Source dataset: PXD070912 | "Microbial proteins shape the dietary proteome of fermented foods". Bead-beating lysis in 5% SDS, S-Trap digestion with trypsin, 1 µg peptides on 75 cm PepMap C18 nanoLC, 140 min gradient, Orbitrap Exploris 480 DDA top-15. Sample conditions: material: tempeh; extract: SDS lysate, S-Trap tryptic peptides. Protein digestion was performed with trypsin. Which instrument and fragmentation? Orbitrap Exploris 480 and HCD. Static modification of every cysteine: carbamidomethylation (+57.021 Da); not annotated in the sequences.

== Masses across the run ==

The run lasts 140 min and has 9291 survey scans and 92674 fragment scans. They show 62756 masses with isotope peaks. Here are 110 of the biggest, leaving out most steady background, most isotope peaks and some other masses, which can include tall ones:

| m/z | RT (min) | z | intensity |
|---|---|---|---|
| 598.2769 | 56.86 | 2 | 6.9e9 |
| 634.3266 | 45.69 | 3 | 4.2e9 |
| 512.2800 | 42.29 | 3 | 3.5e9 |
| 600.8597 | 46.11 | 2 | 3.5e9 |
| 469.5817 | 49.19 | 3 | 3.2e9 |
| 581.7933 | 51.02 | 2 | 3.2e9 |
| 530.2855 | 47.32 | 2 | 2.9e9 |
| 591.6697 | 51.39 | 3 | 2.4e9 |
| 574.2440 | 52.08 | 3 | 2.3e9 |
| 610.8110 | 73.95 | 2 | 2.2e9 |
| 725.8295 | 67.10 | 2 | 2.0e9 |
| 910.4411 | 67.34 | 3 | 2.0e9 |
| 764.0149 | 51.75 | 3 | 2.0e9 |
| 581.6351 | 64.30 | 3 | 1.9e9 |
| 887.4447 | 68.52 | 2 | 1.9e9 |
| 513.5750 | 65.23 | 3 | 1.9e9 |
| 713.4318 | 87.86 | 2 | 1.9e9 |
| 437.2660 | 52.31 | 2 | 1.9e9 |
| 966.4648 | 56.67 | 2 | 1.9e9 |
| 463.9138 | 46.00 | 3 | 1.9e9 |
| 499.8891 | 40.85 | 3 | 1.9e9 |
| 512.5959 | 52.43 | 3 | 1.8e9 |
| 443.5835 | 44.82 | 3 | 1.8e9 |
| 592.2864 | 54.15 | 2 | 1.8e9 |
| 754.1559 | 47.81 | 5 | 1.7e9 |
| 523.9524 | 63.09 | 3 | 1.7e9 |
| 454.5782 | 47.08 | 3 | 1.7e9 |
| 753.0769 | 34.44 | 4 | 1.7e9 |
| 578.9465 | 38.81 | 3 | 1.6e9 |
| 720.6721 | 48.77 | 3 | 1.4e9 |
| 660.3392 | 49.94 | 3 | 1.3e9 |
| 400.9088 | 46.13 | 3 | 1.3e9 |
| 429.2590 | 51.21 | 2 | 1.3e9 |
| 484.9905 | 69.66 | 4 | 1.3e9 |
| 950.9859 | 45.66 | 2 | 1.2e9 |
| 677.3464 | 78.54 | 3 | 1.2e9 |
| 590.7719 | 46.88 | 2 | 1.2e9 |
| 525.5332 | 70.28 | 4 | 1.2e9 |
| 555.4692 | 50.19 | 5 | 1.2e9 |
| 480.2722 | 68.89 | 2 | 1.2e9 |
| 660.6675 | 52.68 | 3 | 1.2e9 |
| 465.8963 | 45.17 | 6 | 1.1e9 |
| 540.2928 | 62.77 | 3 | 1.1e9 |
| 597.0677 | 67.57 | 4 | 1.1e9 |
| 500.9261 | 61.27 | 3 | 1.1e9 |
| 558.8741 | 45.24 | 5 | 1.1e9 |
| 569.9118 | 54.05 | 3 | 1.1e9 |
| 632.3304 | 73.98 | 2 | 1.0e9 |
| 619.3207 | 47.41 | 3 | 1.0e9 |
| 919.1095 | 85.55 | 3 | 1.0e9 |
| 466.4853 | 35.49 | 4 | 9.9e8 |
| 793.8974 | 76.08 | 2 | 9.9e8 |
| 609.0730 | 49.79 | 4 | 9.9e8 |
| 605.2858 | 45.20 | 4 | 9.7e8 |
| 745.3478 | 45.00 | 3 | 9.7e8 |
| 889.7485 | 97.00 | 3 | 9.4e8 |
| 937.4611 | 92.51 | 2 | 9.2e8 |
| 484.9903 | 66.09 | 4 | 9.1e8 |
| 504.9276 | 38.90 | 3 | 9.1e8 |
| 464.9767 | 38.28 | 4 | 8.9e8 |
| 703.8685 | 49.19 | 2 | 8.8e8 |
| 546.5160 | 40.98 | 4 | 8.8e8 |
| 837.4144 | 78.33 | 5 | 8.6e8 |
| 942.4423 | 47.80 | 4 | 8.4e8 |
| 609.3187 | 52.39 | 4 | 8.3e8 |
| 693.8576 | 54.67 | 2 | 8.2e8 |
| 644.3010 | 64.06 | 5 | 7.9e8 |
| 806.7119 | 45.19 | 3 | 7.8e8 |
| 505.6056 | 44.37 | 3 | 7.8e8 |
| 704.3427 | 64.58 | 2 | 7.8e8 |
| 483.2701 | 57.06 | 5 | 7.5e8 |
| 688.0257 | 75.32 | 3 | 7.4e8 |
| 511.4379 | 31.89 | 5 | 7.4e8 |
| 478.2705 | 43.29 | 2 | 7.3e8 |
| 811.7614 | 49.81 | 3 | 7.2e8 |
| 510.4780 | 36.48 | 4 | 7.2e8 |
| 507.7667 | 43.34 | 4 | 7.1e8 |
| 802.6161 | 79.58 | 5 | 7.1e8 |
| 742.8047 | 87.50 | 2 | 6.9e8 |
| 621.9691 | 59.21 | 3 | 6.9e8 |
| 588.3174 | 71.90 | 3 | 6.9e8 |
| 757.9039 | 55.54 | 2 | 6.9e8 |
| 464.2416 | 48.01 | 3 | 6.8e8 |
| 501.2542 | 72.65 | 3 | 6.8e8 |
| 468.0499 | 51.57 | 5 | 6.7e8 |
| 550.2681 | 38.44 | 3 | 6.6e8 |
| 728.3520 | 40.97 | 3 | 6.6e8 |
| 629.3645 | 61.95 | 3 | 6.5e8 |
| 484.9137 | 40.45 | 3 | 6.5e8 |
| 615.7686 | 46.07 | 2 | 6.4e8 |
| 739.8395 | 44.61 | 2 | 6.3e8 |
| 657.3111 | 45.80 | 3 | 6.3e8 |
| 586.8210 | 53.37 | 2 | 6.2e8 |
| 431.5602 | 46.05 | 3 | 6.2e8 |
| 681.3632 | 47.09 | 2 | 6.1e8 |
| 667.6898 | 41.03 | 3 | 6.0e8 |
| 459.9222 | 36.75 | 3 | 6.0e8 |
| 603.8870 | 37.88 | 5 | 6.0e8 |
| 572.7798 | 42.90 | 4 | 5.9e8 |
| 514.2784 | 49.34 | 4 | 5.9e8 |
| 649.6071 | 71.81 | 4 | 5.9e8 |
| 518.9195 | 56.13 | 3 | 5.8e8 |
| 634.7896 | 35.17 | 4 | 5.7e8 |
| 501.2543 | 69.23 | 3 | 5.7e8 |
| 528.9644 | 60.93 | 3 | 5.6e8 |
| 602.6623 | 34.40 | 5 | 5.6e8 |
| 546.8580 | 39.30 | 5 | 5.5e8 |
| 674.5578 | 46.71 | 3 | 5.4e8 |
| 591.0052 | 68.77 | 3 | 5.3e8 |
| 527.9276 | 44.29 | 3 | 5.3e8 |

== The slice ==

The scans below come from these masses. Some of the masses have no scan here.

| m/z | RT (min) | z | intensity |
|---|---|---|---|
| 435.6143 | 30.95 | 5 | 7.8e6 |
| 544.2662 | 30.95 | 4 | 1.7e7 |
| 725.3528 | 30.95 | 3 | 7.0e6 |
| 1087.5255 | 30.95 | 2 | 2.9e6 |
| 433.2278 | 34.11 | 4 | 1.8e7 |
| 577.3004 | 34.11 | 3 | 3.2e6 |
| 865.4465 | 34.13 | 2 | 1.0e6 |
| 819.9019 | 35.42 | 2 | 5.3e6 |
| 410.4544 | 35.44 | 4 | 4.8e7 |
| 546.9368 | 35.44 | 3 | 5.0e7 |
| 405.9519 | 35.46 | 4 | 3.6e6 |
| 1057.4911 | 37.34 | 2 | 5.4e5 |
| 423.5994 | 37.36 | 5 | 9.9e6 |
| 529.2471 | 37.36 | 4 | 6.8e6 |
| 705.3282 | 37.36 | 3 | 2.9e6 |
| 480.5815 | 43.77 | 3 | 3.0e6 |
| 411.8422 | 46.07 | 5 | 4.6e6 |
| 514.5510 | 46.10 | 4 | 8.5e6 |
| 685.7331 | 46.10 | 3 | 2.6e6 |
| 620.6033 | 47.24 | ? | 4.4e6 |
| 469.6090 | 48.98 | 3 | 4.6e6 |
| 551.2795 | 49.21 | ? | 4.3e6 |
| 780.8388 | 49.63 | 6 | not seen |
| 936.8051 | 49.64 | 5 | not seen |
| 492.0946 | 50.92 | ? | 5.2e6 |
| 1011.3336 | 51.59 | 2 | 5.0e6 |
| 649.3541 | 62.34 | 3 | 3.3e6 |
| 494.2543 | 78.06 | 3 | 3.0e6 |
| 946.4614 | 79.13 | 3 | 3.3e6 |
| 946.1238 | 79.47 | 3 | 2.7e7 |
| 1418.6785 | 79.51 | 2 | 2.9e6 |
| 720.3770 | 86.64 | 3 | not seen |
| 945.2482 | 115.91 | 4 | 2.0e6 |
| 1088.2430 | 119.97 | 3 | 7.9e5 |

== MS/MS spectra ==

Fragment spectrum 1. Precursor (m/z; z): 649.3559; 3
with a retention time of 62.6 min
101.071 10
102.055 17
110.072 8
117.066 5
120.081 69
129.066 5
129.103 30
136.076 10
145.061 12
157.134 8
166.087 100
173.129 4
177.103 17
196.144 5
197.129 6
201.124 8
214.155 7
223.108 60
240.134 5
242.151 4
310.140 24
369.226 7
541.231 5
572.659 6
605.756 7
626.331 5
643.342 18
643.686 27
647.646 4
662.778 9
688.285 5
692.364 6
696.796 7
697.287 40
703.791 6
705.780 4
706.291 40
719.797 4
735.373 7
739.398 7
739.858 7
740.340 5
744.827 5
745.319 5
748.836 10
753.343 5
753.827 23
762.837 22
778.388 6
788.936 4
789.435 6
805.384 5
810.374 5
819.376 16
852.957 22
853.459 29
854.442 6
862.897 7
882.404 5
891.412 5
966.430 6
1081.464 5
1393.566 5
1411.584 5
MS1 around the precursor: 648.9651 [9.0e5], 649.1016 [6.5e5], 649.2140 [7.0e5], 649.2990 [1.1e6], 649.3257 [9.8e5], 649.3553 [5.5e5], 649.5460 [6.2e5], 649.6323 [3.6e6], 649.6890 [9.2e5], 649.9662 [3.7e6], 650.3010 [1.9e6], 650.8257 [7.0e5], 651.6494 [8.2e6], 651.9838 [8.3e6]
Candidate sequences: {"QLGAVERPLDQLQEPPR": "highly likely, 90%"}
Fragment ions:
101.071  a1
102.055  imm. E
214.155  a2
242.151  b2
369.226  y3
626.331  y5
643.342  precursor-H2O^3
643.686  precursor-NH3^3
739.398  y6
788.936  y13^2
789.435  y13^2 isotope
852.957  y15^2
853.459  y15^2 isotope

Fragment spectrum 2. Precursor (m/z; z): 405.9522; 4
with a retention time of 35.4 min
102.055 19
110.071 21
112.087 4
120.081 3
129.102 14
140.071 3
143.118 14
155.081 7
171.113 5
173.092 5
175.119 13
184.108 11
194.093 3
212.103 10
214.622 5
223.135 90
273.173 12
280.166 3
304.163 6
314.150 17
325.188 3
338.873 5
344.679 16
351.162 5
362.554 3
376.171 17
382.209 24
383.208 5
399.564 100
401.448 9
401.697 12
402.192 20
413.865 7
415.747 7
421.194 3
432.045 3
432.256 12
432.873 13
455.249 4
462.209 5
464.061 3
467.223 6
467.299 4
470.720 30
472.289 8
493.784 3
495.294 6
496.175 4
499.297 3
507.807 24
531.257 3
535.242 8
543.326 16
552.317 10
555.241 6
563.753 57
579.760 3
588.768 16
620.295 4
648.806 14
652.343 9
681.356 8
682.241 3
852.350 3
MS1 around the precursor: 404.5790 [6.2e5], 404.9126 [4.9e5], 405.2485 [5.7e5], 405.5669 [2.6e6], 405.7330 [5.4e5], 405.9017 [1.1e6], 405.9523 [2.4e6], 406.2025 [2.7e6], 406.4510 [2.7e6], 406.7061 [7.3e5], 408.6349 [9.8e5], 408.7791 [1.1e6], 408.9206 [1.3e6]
Candidate sequences: {"QT[Dehydrated]LGLGEHDQDNRR": "highly likely, 85%"}
Fragment ions:
102.055  imm. E
110.071  imm. H
112.087  imm. R-NH3
143.118  int LG-CO
171.113  int LG
175.119  y1
184.108  a2
194.093  b2-H2O
212.103  b2
214.622  y3-NH3^2
223.135  y3^2
314.150  y7^3
325.188  b3
344.679  y5^2
376.171  y9^3
382.209  b4
401.448  precursor-H2O^4
401.697  precursor-NH3^4
402.192  y6^2
413.865  y10^3
432.873  y11^3
462.209  y7-NH3^2
467.223  b9^2
467.299  a5
470.720  y7^2
495.294  b5
531.257  b10^2
535.242  y8^2
552.317  b6
555.241  y9-NH3^2
563.753  y9^2
579.760  b11-H2O^2
588.768  b11^2
620.295  y10^2
648.806  y11^2
681.356  b7

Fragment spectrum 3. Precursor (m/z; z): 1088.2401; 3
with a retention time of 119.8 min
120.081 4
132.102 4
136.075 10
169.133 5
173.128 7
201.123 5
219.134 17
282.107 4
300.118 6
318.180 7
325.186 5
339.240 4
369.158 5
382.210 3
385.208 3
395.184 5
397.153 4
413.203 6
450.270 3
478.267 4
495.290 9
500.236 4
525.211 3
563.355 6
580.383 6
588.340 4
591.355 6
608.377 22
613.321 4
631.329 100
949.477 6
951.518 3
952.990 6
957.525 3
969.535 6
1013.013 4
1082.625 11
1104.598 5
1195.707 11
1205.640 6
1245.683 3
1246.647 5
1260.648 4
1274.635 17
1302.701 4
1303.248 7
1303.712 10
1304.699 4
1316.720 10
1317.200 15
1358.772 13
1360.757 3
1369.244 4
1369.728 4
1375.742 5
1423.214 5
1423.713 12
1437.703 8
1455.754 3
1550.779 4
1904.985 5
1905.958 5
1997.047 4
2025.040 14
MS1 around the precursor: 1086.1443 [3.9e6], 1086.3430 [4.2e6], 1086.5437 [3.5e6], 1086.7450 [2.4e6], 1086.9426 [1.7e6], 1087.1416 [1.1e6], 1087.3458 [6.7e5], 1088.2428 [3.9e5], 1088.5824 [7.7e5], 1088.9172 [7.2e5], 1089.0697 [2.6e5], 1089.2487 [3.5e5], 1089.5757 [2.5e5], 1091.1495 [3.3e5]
Candidate sequences: {"LGPVQLPYTLLYPSSEEGLTFRGIPN[Deamidated]SISI": "highly likely, 85%"}
Fragment ions:
120.081  imm. F
132.102  y1
136.075  imm. Y
201.123  y2-H2O
219.134  y2
282.107  int PN[Deamidated]S-H2O
300.118  int PN[Deamidated]S
325.186  int PVQ
382.210  int GPVQ
413.203  int IPN[Deamidated]S
478.267  b5-NH3
495.290  b5
500.236  int PN[Deamidated]SIS
580.383  a6
588.340  int PYTLL
591.355  b6-NH3
608.377  b6
613.321  y6-H2O
631.329  y6
951.518  b9-H2O
952.990  y18^2
957.525  y9
969.535  b9
1082.625  b10
1104.598  y10
1195.707  b11
1205.640  y11
1316.720  b24^2
1358.772  b12
1375.742  y13
1904.985  y18

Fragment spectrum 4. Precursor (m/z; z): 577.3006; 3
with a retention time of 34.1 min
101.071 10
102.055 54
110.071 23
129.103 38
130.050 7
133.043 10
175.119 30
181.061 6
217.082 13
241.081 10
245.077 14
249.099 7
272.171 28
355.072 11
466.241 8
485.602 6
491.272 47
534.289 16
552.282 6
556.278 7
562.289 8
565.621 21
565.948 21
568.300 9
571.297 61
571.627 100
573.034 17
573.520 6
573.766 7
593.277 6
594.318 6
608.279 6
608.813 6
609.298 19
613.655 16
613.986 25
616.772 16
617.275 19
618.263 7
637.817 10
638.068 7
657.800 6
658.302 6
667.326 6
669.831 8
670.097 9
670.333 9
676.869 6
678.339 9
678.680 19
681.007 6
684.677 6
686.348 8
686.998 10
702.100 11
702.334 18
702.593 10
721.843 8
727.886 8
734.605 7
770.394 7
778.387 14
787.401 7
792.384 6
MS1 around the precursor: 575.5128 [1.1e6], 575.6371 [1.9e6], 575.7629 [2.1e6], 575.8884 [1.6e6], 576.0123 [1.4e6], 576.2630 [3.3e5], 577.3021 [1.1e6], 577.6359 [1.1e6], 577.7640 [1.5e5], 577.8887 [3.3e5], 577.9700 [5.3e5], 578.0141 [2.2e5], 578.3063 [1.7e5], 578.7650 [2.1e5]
Candidate sequences: {"EEQRVREEEEKLR": "highly likely, 90%"}
Fragment ions:
101.071  imm. Q
102.055  a1
175.119  y1
241.081  b2-H2O
491.272  y11^3
571.297  precursor-H2O^3
571.627  precursor-NH3^3
593.277  b9^2
594.318  y9^2
657.800  b10^2
658.302  b10^2 isotope
721.843  b11^2
727.886  y11-NH3^2
778.387  b12^2

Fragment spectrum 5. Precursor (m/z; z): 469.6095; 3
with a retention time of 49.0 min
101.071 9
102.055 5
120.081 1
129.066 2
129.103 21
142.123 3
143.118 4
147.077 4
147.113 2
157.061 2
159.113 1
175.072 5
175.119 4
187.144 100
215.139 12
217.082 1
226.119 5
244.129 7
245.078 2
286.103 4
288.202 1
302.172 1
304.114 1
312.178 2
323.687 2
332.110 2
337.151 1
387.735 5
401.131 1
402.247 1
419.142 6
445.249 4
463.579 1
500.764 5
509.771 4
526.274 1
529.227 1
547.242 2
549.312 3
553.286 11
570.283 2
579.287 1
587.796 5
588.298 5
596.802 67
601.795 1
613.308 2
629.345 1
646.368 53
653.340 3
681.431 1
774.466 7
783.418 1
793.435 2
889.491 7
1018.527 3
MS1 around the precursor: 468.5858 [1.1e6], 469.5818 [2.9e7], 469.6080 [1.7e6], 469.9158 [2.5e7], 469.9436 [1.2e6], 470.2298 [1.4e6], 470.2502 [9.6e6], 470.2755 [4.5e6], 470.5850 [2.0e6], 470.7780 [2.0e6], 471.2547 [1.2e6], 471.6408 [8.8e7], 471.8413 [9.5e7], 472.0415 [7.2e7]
Candidate sequences: {"KLAPTIGISVDHR": "highly likely, 90%"}
Fragment ions:
175.119  y1
312.178  y2
526.274  y4
613.308  y5
681.431  b7
783.418  y7
Probable second peptide in the scan: TISSEDKPFNLR [z=3] - b2 215.139, y2 288.202, b3 302.172, y3 402.247, y4 549.312, y5 646.368, y6 774.466, y7 889.491, y8 1018.527

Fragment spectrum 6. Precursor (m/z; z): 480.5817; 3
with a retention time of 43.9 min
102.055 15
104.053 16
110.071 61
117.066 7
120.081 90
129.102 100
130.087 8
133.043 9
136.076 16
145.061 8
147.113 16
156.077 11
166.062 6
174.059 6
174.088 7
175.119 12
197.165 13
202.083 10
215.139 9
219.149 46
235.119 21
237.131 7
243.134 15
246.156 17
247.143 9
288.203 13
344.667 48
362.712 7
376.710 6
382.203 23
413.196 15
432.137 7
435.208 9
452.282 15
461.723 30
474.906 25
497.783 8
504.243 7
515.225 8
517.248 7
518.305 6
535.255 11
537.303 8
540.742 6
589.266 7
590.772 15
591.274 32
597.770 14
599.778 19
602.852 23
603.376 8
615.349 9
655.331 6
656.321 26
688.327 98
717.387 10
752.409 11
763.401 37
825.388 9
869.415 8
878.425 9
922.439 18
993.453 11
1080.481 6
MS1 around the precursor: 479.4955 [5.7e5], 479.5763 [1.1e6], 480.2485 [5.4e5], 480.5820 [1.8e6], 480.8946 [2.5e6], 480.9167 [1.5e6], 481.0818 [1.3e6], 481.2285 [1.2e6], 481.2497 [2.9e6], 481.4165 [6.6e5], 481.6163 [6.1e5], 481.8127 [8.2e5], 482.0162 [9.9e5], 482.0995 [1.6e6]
Candidate sequences: {"KIEFPHPSEEAR": "almost certain, 99%"}
Fragment ions:
102.055  imm. E
110.071  imm. H
120.081  imm. F
175.119  y1
215.139  int IE-CO
235.119  int PH
243.134  int IE
246.156  y2
344.667  y6^2
376.710  b6^2
413.196  y7^2
461.723  y8^2
474.906  precursor-NH3^3
504.243  y4
535.255  y9^2
590.772  y10-H2O^2
591.274  y5
599.778  y10^2
615.349  b5
656.321  y11^2
688.327  y6
752.409  b6
825.388  y7
922.439  y8

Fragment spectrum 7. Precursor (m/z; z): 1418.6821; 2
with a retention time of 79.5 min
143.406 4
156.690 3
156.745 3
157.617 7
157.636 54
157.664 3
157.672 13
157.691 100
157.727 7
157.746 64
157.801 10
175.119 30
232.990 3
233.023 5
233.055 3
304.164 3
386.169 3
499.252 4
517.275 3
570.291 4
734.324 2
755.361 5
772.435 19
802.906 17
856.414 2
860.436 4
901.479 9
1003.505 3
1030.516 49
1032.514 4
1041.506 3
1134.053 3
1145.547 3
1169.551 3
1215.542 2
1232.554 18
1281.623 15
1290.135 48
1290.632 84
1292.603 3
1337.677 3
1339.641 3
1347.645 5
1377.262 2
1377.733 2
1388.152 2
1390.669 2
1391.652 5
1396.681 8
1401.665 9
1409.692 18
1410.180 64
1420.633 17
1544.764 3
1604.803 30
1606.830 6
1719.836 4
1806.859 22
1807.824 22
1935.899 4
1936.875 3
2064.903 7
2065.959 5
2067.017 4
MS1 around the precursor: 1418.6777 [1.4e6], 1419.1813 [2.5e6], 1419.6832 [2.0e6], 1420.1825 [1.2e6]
Candidate sequences: {"AADQIAGQTFNDVGRFDEEGVVNVER": "almost certain, 99%"}
Fragment ions:
175.119  y1
304.164  y2
386.169  b4
499.252  b5
517.275  y4
570.291  b6
755.361  b8
772.435  y7
802.906  y14^2
856.414  b9
901.479  y8
1030.516  y9
1041.506  y18^2
1134.053  y20^2
1145.547  y10
1169.551  y21^2
1215.542  b12-NH3
1232.554  b12
1281.623  y23-NH3^2
1290.135  y23^2
1290.632  y23^2 isotope
1292.603  y11
1347.645  y24^2
1409.692  precursor-H2O^2
1410.180  precursor-NH3^2
1544.764  b15
1604.803  y14
1719.836  y15
1806.859  b17
1935.899  b18
2064.903  b19

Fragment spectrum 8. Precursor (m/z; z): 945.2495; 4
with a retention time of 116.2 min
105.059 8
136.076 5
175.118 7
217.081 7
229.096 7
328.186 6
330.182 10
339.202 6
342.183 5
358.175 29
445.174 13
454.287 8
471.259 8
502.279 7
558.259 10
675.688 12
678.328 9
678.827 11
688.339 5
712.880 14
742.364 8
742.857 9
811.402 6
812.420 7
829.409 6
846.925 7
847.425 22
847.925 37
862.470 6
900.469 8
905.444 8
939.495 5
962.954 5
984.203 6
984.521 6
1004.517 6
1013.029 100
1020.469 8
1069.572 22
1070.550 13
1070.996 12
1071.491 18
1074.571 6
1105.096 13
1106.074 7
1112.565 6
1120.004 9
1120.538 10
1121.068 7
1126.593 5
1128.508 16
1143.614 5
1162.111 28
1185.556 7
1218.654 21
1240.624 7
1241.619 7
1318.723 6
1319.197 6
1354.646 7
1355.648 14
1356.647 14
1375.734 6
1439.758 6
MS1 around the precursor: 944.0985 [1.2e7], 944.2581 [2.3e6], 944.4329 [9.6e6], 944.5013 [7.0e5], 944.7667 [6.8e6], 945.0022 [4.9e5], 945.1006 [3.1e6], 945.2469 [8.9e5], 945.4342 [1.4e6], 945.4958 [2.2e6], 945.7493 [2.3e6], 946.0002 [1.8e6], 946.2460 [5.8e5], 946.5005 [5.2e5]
Candidate sequences: {"DTPMIGTLAGANSLLNALPEEVIQHTFNLKSQQAR": "highly likely, 90%"}
Fragment ions:
175.118  y1
217.081  b2
342.183  int PMI
445.174  b4
502.279  y4
558.259  b5
675.688  y17^3
811.402  b8-H2O
829.409  b8
1004.517  y17-NH3^2
1013.029  y17^2
1069.572  y18^2
1074.571  y9-NH3
1105.096  y19^2
1162.111  y20^2
1218.654  y21^2
1318.723  y23^2
1375.734  y24^2
1439.758  y26^2

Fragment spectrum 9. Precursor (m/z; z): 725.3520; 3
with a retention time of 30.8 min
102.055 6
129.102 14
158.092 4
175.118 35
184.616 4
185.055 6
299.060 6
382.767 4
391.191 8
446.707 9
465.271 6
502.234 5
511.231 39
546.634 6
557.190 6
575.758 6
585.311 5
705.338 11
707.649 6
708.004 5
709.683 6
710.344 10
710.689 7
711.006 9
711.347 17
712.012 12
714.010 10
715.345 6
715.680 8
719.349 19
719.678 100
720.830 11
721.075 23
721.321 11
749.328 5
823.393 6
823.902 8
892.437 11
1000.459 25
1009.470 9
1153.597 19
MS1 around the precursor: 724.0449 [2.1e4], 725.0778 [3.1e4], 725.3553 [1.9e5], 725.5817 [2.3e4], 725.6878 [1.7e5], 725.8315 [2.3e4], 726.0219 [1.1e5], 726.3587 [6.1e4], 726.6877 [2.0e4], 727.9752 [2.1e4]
Candidate sequences: {"GGGTQKPIREEERESESER": "highly likely, 90%"}
Fragment ions:
102.055  imm. E
158.092  y1-NH3
175.118  y1
391.191  y3
446.707  y7^2
502.234  y4-H2O
511.231  y8^2
575.758  y9^2
711.347  b13-NH3^2
719.349  precursor-H2O^3
719.678  precursor-NH3^3
823.393  y13^2
823.902  y13^2 isotope
892.437  b16^2
1000.459  b18^2
1153.597  b11

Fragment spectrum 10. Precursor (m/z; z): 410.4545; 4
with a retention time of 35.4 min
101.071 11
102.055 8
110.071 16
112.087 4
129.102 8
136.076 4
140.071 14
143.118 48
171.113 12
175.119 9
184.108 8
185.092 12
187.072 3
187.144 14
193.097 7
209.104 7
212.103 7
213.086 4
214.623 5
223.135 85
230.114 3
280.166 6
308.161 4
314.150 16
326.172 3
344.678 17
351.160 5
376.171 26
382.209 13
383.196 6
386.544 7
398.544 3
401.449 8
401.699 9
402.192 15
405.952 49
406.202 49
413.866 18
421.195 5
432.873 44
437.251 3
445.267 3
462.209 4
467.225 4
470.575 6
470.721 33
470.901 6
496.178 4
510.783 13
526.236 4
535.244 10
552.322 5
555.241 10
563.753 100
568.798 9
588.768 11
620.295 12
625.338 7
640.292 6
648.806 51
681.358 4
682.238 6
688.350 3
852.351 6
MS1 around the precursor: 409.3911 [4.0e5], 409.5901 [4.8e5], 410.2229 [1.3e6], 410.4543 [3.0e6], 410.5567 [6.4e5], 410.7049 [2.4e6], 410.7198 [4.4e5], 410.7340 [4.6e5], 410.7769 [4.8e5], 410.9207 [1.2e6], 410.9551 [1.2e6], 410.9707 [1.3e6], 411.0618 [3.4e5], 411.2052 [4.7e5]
Relative to scan 2, this peptide measures about 18.01 Da heavier. Shared peaks include that scan's y7^3, y8^2, y9^2, y9^3, y10^2, y10^3, y11^2 and y11^3. Moved by the same mass: that scan's b2 to 230.114.
Candidate sequences: {"QTLGLGEHDQDNRR": "almost certain, 99%"}
Fragment ions:
101.071  a1
102.055  imm. E
110.071  imm. H
112.087  imm. R-NH3
143.118  int LG-CO
171.113  int LG
175.119  y1
187.072  int GE
212.103  b2-H2O
213.086  b2-NH3
214.623  y3-NH3^2
223.135  y3^2
230.114  b2
314.150  y7^3
326.172  b3-NH3
344.678  y5^2
376.171  y9^3
382.209  b4-H2O
383.196  b4-NH3
402.192  y6^2
405.952  precursor-H2O^4
406.202  precursor-NH3^4
413.866  y10^3
432.873  y11^3
445.267  y3
462.209  y7-NH3^2
467.225  b9-H2O^2
470.721  y7^2
496.178  int HDQD
526.236  y8-H2O^2
535.244  y8^2
555.241  y9-NH3^2
563.753  y9^2
588.768  b11-H2O^2
620.295  y10^2
640.292  y11-NH3^2
648.806  y11^2
681.358  b7-H2O
688.350  y5

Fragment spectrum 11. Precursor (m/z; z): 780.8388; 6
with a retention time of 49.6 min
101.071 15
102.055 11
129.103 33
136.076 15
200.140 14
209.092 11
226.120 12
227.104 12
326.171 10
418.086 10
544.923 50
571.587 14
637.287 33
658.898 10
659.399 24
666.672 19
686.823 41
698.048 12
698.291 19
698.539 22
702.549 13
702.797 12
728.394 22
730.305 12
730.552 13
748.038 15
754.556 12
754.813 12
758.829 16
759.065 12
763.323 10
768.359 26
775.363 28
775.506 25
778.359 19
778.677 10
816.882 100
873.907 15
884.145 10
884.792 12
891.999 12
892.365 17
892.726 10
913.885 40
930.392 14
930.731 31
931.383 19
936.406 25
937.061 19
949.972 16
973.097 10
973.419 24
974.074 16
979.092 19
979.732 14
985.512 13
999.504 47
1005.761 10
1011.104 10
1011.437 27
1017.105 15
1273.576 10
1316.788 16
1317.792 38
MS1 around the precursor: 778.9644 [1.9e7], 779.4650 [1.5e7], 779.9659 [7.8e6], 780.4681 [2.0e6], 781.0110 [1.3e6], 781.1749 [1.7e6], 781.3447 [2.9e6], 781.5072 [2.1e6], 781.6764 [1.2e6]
Candidate sequences: {"QVEEETREKEEEHQEQHEEEQDQNPYVFEEDKDFSTR": "about even, 60%"}
Fragment ions:
101.071  a1
102.055  imm. E
136.076  imm. Y
200.140  a2
544.923  y13^3
637.287  y10^2
686.823  y11^2
698.291  b6-H2O
758.829  b12^2
768.359  y12^2
816.882  y13^2
873.907  y14^2
1011.437  b16-NH3^2
1273.576  y10

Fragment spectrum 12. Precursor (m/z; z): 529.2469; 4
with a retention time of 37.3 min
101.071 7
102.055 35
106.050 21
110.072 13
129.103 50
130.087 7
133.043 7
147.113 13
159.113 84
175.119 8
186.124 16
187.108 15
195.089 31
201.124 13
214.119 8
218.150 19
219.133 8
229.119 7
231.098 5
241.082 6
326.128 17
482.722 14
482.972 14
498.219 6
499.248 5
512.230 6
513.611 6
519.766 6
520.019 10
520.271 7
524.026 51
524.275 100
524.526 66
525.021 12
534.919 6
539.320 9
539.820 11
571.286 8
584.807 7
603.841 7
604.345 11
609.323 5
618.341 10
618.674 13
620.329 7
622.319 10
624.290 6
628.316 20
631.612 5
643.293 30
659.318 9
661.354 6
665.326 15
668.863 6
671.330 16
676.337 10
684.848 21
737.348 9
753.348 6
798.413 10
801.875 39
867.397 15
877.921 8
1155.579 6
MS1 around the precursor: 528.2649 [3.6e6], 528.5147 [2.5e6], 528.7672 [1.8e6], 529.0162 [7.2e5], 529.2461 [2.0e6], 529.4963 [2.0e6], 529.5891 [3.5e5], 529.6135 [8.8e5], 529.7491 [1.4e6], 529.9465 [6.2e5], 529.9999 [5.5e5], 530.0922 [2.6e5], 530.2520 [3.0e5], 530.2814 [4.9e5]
Candidate sequences: {"SVGHMPSTKEEGHDFQEAK": "almost certain, 99%"}
Fragment ions:
101.071  imm. Q
102.055  imm. E
110.072  imm. H
129.103  y1-H2O
130.087  y1-NH3
147.113  y1
159.113  a2
187.108  b2
201.124  y2-NH3
218.150  y2
326.128  int GHM
482.722  y17^4
482.972  y17^4 isotope
498.219  b14^3
512.230  b5
534.919  y14^3
622.319  y5
624.290  y16^3
643.293  y17^3
737.348  y6
753.348  y13^2
801.875  y14^2
867.397  y15^2

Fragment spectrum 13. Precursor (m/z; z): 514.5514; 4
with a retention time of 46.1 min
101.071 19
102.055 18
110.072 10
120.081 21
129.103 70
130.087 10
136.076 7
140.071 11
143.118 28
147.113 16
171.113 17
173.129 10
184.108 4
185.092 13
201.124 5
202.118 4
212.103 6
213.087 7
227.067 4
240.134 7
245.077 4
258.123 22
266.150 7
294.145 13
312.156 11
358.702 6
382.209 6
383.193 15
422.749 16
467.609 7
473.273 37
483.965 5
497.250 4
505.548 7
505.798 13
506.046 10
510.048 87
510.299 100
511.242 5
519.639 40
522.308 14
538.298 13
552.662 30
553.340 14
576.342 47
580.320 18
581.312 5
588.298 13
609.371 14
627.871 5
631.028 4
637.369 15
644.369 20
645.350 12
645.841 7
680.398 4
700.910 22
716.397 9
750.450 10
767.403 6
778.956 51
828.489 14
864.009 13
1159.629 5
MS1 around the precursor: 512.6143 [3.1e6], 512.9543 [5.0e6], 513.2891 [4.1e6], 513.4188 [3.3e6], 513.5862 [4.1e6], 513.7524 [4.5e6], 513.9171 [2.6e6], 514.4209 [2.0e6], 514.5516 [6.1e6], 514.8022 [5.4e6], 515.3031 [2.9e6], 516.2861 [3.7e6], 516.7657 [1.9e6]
Candidate sequences: {"QTVAVGVIKSVEKKDPTGAK": "almost certain, 99%"}
Fragment ions:
101.071  a1
102.055  imm. E
129.103  y1-H2O
130.087  y1-NH3
143.118  int VA-CO
147.113  y1
171.113  int VA
201.124  y2-NH3
202.118  a2
212.103  b2-H2O
213.087  b2-NH3
312.156  b3-NH3
358.702  y7^2
382.209  b4-H2O
383.193  b4-NH3
422.749  y8^2
467.609  y13^3
473.273  y5
510.048  precursor-H2O^4
510.299  precursor-NH3^4
519.639  y15^3
538.298  b6-H2O
552.662  y16^3
576.342  y17^3
580.320  y11^2
588.298  y6
637.369  b7-H2O
644.369  y12^2
700.910  y13^2
716.397  y7
750.450  y14^2
778.956  y15^2
828.489  y16^2
864.009  y17^2
1159.629  y11

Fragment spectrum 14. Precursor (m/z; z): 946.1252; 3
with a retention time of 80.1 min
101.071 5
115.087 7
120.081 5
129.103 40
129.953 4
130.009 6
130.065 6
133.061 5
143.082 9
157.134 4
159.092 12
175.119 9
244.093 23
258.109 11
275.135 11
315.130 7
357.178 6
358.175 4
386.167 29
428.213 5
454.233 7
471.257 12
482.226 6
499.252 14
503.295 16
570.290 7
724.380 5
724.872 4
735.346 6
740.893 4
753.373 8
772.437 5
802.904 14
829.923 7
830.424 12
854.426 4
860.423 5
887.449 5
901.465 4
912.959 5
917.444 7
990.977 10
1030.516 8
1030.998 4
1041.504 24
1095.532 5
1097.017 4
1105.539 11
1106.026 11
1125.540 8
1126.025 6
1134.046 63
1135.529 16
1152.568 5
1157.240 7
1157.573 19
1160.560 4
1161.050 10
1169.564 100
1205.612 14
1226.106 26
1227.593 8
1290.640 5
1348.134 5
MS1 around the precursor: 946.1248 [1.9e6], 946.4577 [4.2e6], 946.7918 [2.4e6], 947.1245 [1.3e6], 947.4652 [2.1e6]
Same neutral mass as scan 7, in a different charge state. Shared peaks include scan 7's y1, y7, y8, y9, y14^2, y18^2, y20^2 and y21^2.
Candidate sequences: {"AADQIAGQTFNDVGRFDEEGVVNVER": "almost certain, 99%"}
Fragment ions:
101.071  imm. Q
115.087  a2
120.081  imm. F
143.082  b2
175.119  y1
244.093  int DQ
258.109  b3
315.130  int ADQ
357.178  int DQI
358.175  a4
386.167  b4
428.213  int ADQI
471.257  a5
482.226  b5-NH3
499.252  b5
570.290  b6
724.872  y12^2
753.373  y13^2
772.437  y7
802.904  y14^2
860.423  y15^2
901.465  y8
917.444  y16^2
990.977  y17^2
1030.516  y9
1041.504  y18^2
1097.017  y19-NH3^2
1105.539  y19^2
1125.540  y20-NH3^2
1134.046  y20^2
1160.560  b22^2
1161.050  y21-NH3^2
1169.564  y21^2
1226.106  y22^2

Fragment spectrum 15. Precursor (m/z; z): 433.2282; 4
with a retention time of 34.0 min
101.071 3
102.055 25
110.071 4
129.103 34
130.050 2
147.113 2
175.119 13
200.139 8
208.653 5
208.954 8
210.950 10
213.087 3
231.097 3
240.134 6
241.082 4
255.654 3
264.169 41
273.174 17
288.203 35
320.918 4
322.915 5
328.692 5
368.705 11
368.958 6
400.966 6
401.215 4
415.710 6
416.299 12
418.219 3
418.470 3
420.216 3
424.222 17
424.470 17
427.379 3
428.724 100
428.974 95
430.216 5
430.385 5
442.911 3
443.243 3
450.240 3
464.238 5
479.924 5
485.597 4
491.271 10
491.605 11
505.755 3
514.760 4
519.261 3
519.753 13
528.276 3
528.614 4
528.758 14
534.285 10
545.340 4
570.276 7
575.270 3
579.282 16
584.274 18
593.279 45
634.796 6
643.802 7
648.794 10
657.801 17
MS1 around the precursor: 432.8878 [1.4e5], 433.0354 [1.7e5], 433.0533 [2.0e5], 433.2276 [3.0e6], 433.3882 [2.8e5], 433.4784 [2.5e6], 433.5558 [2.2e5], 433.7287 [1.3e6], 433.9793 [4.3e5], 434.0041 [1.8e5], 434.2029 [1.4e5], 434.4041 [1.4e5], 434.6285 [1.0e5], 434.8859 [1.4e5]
Same neutral mass as scan 4, at another charge and at about the same time. Recurring here: that scan's b9^2, b10^2, y1 and y11^3.
Candidate sequences: {"EEQRVREEEEKLR": "almost certain, 99%"}
Fragment ions:
101.071  imm. Q
102.055  a1
175.119  y1
200.139  y3-NH3^2
208.653  y3^2
231.097  a2
241.082  b2-H2O
264.169  y4-H2O^2
273.174  y4^2
288.203  y2
328.692  y5-H2O^2
368.705  y11^4
368.958  y11^4 isotope
400.966  y12^4
401.215  y12^4 isotope
416.299  y3
428.724  precursor-H2O^4
428.974  precursor-NH3^4
464.238  b7^2
491.271  y11^3
491.605  y11^3 isotope
519.261  b12^3
519.753  b8-H2O^2
528.758  b8^2
534.285  y12^3
545.340  y4
584.274  b9-H2O^2
593.279  b9^2
648.794  b10-H2O^2
657.801  b10^2

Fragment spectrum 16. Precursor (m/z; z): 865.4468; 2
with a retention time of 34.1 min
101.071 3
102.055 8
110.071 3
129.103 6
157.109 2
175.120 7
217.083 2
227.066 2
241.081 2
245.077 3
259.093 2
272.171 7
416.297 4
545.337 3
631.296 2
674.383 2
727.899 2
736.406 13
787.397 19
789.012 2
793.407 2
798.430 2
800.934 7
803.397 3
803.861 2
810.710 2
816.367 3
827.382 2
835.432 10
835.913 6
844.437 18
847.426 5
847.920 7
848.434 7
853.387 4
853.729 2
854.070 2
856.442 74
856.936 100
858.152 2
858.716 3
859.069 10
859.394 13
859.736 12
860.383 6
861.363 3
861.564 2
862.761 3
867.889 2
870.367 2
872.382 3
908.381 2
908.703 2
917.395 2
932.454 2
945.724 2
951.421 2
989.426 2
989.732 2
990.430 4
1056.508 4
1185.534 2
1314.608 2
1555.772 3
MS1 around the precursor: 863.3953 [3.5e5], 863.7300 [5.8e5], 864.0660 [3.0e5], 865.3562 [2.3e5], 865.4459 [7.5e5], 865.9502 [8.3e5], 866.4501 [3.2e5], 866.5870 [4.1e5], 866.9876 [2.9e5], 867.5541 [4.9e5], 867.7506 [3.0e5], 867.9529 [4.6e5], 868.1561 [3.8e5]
Same neutral mass as scan 15, in a different charge state and at about the same time. Shared peaks include that scan's y1, y3 and y4.
Candidate sequences: {"EEQRVREEEEKLR": "almost certain, 99%"}
Fragment ions:
101.071  imm. Q
102.055  a1
157.109  y1-H2O
175.120  y1
241.081  b2-H2O
259.093  b2
416.297  y3
545.337  y4
674.383  y5
727.899  y11-NH3^2
736.406  y11^2
798.430  b6
800.934  y12^2
856.442  precursor-H2O^2
856.936  precursor-NH3^2
932.454  y7
1056.508  b8
1185.534  b9
1314.608  b10
1555.772  b12

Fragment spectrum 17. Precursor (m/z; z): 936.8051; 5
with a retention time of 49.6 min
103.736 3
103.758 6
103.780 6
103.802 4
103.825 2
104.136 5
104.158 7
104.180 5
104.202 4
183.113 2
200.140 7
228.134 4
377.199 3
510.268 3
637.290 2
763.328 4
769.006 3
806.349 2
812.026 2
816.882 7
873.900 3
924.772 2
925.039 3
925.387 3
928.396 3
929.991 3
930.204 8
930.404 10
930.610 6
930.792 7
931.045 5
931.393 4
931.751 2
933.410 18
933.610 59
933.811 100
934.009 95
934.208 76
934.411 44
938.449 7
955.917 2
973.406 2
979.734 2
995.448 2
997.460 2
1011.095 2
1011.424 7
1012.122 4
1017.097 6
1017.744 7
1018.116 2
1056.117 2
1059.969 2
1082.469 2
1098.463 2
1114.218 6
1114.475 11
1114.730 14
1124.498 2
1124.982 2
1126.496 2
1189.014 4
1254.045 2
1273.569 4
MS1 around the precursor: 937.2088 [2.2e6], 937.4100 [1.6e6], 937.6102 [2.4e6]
Candidate sequences: {"QVEEETREKEEEHQEQHEEEQDQNPYVFEEDKDFSTR": "highly likely, 90%"}
Fragment ions:
200.140  a2
228.134  b2
377.199  y6^2
510.268  y4
637.290  y10^2
769.006  b18^3
812.026  b19^3
816.882  y13^2
873.900  y14^2
933.410  precursor-NH3^5
933.610  precursor-NH3^5 isotope
933.811  precursor-NH3^5 2nd isotope
934.009  precursor-NH3^5 3rd isotope
955.917  b15^2
995.448  y16^2
997.460  y8
1098.463  y26^3
1126.496  y9
1273.569  y10

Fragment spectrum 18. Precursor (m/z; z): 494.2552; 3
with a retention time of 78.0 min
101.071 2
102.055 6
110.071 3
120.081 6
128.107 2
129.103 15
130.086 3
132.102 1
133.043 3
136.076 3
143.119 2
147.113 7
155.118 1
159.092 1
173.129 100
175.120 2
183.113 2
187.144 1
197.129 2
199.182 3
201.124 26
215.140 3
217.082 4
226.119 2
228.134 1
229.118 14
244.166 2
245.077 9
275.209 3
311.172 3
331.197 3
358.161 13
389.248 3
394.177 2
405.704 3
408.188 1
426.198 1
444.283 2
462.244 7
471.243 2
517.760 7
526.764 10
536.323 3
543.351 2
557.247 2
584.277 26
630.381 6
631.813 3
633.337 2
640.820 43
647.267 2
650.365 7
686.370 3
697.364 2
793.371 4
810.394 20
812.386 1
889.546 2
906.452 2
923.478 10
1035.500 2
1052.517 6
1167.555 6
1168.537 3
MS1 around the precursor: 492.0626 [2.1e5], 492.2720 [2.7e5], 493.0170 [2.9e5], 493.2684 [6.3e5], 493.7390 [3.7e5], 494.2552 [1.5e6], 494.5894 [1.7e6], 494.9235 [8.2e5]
Candidate sequences: {"SLLDELCNFNKK": "almost certain, 99%"}
Fragment ions:
102.055  imm. E
120.081  imm. F
129.103  y1-H2O
130.086  y1-NH3
133.043  imm. C(cam)
147.113  y1
173.129  a2
183.113  b2-H2O
201.124  b2
217.082  int DE-CO
229.118  int LD
245.077  int DE
275.209  y2
358.161  int LDE
389.248  y3
405.704  y6^2
462.244  y7^2
471.243  int LLDE
517.760  y8-H2O^2
526.764  y8^2
536.323  y4
584.277  y9^2
631.813  y10-H2O^2
633.337  y5-NH3
640.820  y10^2
650.365  y5
697.364  y11^2
793.371  y6-NH3
810.394  y6
906.452  y7-NH3
923.478  y7
1035.500  y8-NH3
1052.517  y8
1167.555  y9

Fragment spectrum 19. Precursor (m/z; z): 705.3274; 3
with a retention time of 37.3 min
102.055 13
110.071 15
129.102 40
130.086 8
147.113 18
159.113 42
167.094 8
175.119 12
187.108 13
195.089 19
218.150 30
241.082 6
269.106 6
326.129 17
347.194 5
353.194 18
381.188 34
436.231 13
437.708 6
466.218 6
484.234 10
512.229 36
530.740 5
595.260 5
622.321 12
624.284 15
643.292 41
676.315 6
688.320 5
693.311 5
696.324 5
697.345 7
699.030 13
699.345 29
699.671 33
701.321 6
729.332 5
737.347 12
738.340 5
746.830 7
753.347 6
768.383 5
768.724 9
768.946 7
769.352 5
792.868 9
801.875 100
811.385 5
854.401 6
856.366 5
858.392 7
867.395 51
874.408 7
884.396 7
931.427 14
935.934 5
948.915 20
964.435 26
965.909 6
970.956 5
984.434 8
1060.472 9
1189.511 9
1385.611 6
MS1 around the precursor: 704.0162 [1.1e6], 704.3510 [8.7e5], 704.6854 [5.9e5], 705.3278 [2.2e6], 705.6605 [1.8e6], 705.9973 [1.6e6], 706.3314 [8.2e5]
Same neutral mass as scan 12, in a different charge state and at about the same time. The peaks in common include that scan's y2, y5, y6, y13^2, y14^2, y15^2, y16^3 and y17^3.
Candidate sequences: {"SVGHMPSTKEEGHDFQEAK": "almost certain, 99%"}
Fragment ions:
102.055  imm. E
110.071  imm. H
129.102  y1-H2O
130.086  y1-NH3
147.113  y1
159.113  a2
167.094  int GH-CO
187.108  b2
195.089  int GH
218.150  y2
269.106  int HM
326.129  int GHM
347.194  y3
353.194  a4
381.188  b4
437.708  y7^2
466.218  y8^2
484.234  a5
512.229  b5
530.740  y9^2
595.260  y10^2
622.321  y5
624.284  y16^3
643.292  y17^3
676.315  y18^3
701.321  y12-NH3^2
737.347  y6
746.830  b14^2
753.347  y13^2
792.868  y14-H2O^2
801.875  y14^2
858.392  y15-H2O^2
867.395  y15^2
874.408  y7
884.396  b16^2
931.427  y8
948.915  b17^2
964.435  y17^2
984.434  b18^2
1060.472  y9
1189.511  y10

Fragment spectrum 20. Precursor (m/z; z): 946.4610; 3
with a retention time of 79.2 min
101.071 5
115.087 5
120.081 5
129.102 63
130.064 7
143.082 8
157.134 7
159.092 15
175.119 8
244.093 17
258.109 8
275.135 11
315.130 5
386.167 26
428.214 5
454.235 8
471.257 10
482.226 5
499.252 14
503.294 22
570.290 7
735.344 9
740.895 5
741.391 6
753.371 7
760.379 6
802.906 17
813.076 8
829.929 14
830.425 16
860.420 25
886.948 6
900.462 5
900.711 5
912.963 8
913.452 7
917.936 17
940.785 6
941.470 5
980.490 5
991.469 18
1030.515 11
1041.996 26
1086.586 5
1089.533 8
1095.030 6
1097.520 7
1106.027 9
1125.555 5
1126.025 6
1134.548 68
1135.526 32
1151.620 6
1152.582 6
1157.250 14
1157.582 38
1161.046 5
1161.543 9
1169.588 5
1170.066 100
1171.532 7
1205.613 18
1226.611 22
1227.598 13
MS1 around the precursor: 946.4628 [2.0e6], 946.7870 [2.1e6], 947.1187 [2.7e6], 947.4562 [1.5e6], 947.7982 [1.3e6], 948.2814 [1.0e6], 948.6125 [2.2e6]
Relative to scan 14, this peptide measures about 1.01 Da heavier. Recurring here: scan 14's b4, b5, b6, y1, y9, y13^2, y14^2 and y15^2. Moved by the same mass, divided by the ion's charge: scan 14's b22^2 to 1161.046, y16^2 to 917.936, y17^2 to 991.469, y18^2 to 1041.996, y19^2 to 1106.027.
Candidate sequences: {"AADQIAGQTFN[Deamidated]DVGRFDEEGVVNVER": "highly likely, 90%"}
Fragment ions:
101.071  imm. Q
115.087  a2
120.081  imm. F
143.082  b2
175.119  y1
244.093  int DQ
258.109  b3
315.130  int ADQ
386.167  b4
428.214  int ADQI
471.257  a5
482.226  b5-NH3
499.252  b5
570.290  b6
753.371  y13^2
802.906  y14^2
860.420  y15^2
917.936  y16^2
940.785  precursor-NH3^3
991.469  y17^2
1030.515  y9
1041.996  y18^2
1097.520  y19-NH3^2
1106.027  y19^2
1126.025  y20-NH3^2
1134.548  y20^2
1161.046  b22^2
1161.543  y21-NH3^2
1170.066  y21^2
1226.611  y22^2

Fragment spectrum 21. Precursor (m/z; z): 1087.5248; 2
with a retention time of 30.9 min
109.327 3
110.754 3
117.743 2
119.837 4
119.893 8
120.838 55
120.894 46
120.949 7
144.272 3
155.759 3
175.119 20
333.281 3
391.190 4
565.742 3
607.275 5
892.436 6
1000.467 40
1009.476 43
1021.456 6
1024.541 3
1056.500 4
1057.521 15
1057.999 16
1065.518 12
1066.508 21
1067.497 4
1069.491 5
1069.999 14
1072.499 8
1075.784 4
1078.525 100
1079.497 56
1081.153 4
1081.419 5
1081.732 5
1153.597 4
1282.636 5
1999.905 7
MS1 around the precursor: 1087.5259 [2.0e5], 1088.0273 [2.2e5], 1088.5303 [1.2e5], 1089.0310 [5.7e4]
The same neutral mass as scan 9, at another charge and at about the same time. Recurring here: scan 9's b11, b16^2, b18^2, y1 and y3.
Candidate sequences: {"GGGTQKPIREEERESESER": "highly likely, 90%"}
Fragment ions:
175.119  y1
391.190  y3
607.275  y5
892.436  b16^2
1000.467  b18^2
1021.456  y8
1024.541  b10
1078.525  precursor-H2O^2
1153.597  b11
1282.636  b12
1999.905  b18

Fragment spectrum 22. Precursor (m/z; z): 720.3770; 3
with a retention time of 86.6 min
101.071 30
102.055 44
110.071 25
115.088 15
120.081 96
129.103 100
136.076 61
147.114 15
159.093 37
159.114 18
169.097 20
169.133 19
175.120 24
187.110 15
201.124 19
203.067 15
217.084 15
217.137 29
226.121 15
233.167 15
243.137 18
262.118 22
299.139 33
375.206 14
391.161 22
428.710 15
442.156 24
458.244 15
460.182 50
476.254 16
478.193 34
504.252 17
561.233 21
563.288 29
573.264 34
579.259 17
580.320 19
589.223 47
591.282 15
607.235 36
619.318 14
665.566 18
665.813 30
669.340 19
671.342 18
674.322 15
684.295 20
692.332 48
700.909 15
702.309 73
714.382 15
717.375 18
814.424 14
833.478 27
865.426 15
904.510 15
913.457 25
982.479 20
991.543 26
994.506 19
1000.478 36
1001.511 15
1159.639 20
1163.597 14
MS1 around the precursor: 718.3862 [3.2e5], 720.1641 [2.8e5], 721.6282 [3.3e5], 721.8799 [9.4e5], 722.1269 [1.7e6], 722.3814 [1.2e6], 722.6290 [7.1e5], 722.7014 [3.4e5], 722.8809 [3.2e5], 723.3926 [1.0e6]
Candidate sequences: {"SPNRVDPFSPASALETLTTR": "highly likely, 90%"}
Fragment ions:
102.055  imm. E
120.081  imm. F
175.120  y1
299.139  b3
580.320  y11^2
669.340  b6
714.382  precursor-H2O^3
833.478  y7
904.510  y8
913.457  b8
982.479  b9-H2O
991.543  y9
1000.478  b9
1159.639  y11

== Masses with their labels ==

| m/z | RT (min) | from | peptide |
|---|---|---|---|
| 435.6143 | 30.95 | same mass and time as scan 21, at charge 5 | GGGTQKPIREEERESESER |
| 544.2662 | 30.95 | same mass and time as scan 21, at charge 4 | GGGTQKPIREEERESESER |
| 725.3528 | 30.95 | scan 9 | GGGTQKPIREEERESESER |
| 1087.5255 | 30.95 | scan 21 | GGGTQKPIREEERESESER |
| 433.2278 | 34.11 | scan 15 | EEQRVREEEEKLR |
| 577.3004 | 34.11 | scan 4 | EEQRVREEEEKLR |
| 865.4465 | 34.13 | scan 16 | EEQRVREEEEKLR |
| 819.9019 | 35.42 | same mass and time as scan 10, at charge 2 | QTLGLGEHDQDNRR |
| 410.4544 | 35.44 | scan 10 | QTLGLGEHDQDNRR |
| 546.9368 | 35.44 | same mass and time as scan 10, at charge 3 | QTLGLGEHDQDNRR |
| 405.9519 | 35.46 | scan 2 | QT[Dehydrated]LGLGEHDQDNRR |
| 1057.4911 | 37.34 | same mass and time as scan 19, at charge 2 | SVGHMPSTKEEGHDFQEAK |
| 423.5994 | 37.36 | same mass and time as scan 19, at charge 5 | SVGHMPSTKEEGHDFQEAK |
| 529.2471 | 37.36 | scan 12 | SVGHMPSTKEEGHDFQEAK |
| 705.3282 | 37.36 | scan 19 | SVGHMPSTKEEGHDFQEAK |
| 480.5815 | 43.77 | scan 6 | KIEFPHPSEEAR |
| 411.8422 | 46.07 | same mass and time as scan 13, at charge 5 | QTVAVGVIKSVEKKDPTGAK |
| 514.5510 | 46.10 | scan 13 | QTVAVGVIKSVEKKDPTGAK |
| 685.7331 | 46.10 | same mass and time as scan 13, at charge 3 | QTVAVGVIKSVEKKDPTGAK |
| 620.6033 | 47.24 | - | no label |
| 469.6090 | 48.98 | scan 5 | KLAPTIGISVDHR |
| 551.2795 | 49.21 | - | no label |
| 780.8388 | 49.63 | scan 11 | QVEEETREKEEEHQEQHEEEQDQNPYVFEEDKDFSTR (uncertain) |
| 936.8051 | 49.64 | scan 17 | QVEEETREKEEEHQEQHEEEQDQNPYVFEEDKDFSTR |
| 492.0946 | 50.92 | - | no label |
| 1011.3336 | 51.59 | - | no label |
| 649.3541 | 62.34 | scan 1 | QLGAVERPLDQLQEPPR |
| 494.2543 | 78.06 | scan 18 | SLLDELCNFNKK |
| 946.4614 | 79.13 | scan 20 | AADQIAGQTFN[Deamidated]DVGRFDEEGVVNVER |
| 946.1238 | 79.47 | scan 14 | AADQIAGQTFNDVGRFDEEGVVNVER |
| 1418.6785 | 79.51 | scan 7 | AADQIAGQTFNDVGRFDEEGVVNVER |
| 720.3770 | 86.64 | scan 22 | SPNRVDPFSPASALETLTTR |
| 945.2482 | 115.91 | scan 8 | DTPMIGTLAGANSLLNALPEEVIQHTFNLKSQQAR |
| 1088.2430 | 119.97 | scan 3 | LGPVQLPYTLLYPSSEEGLTFRGIPN[Deamidated]SISI |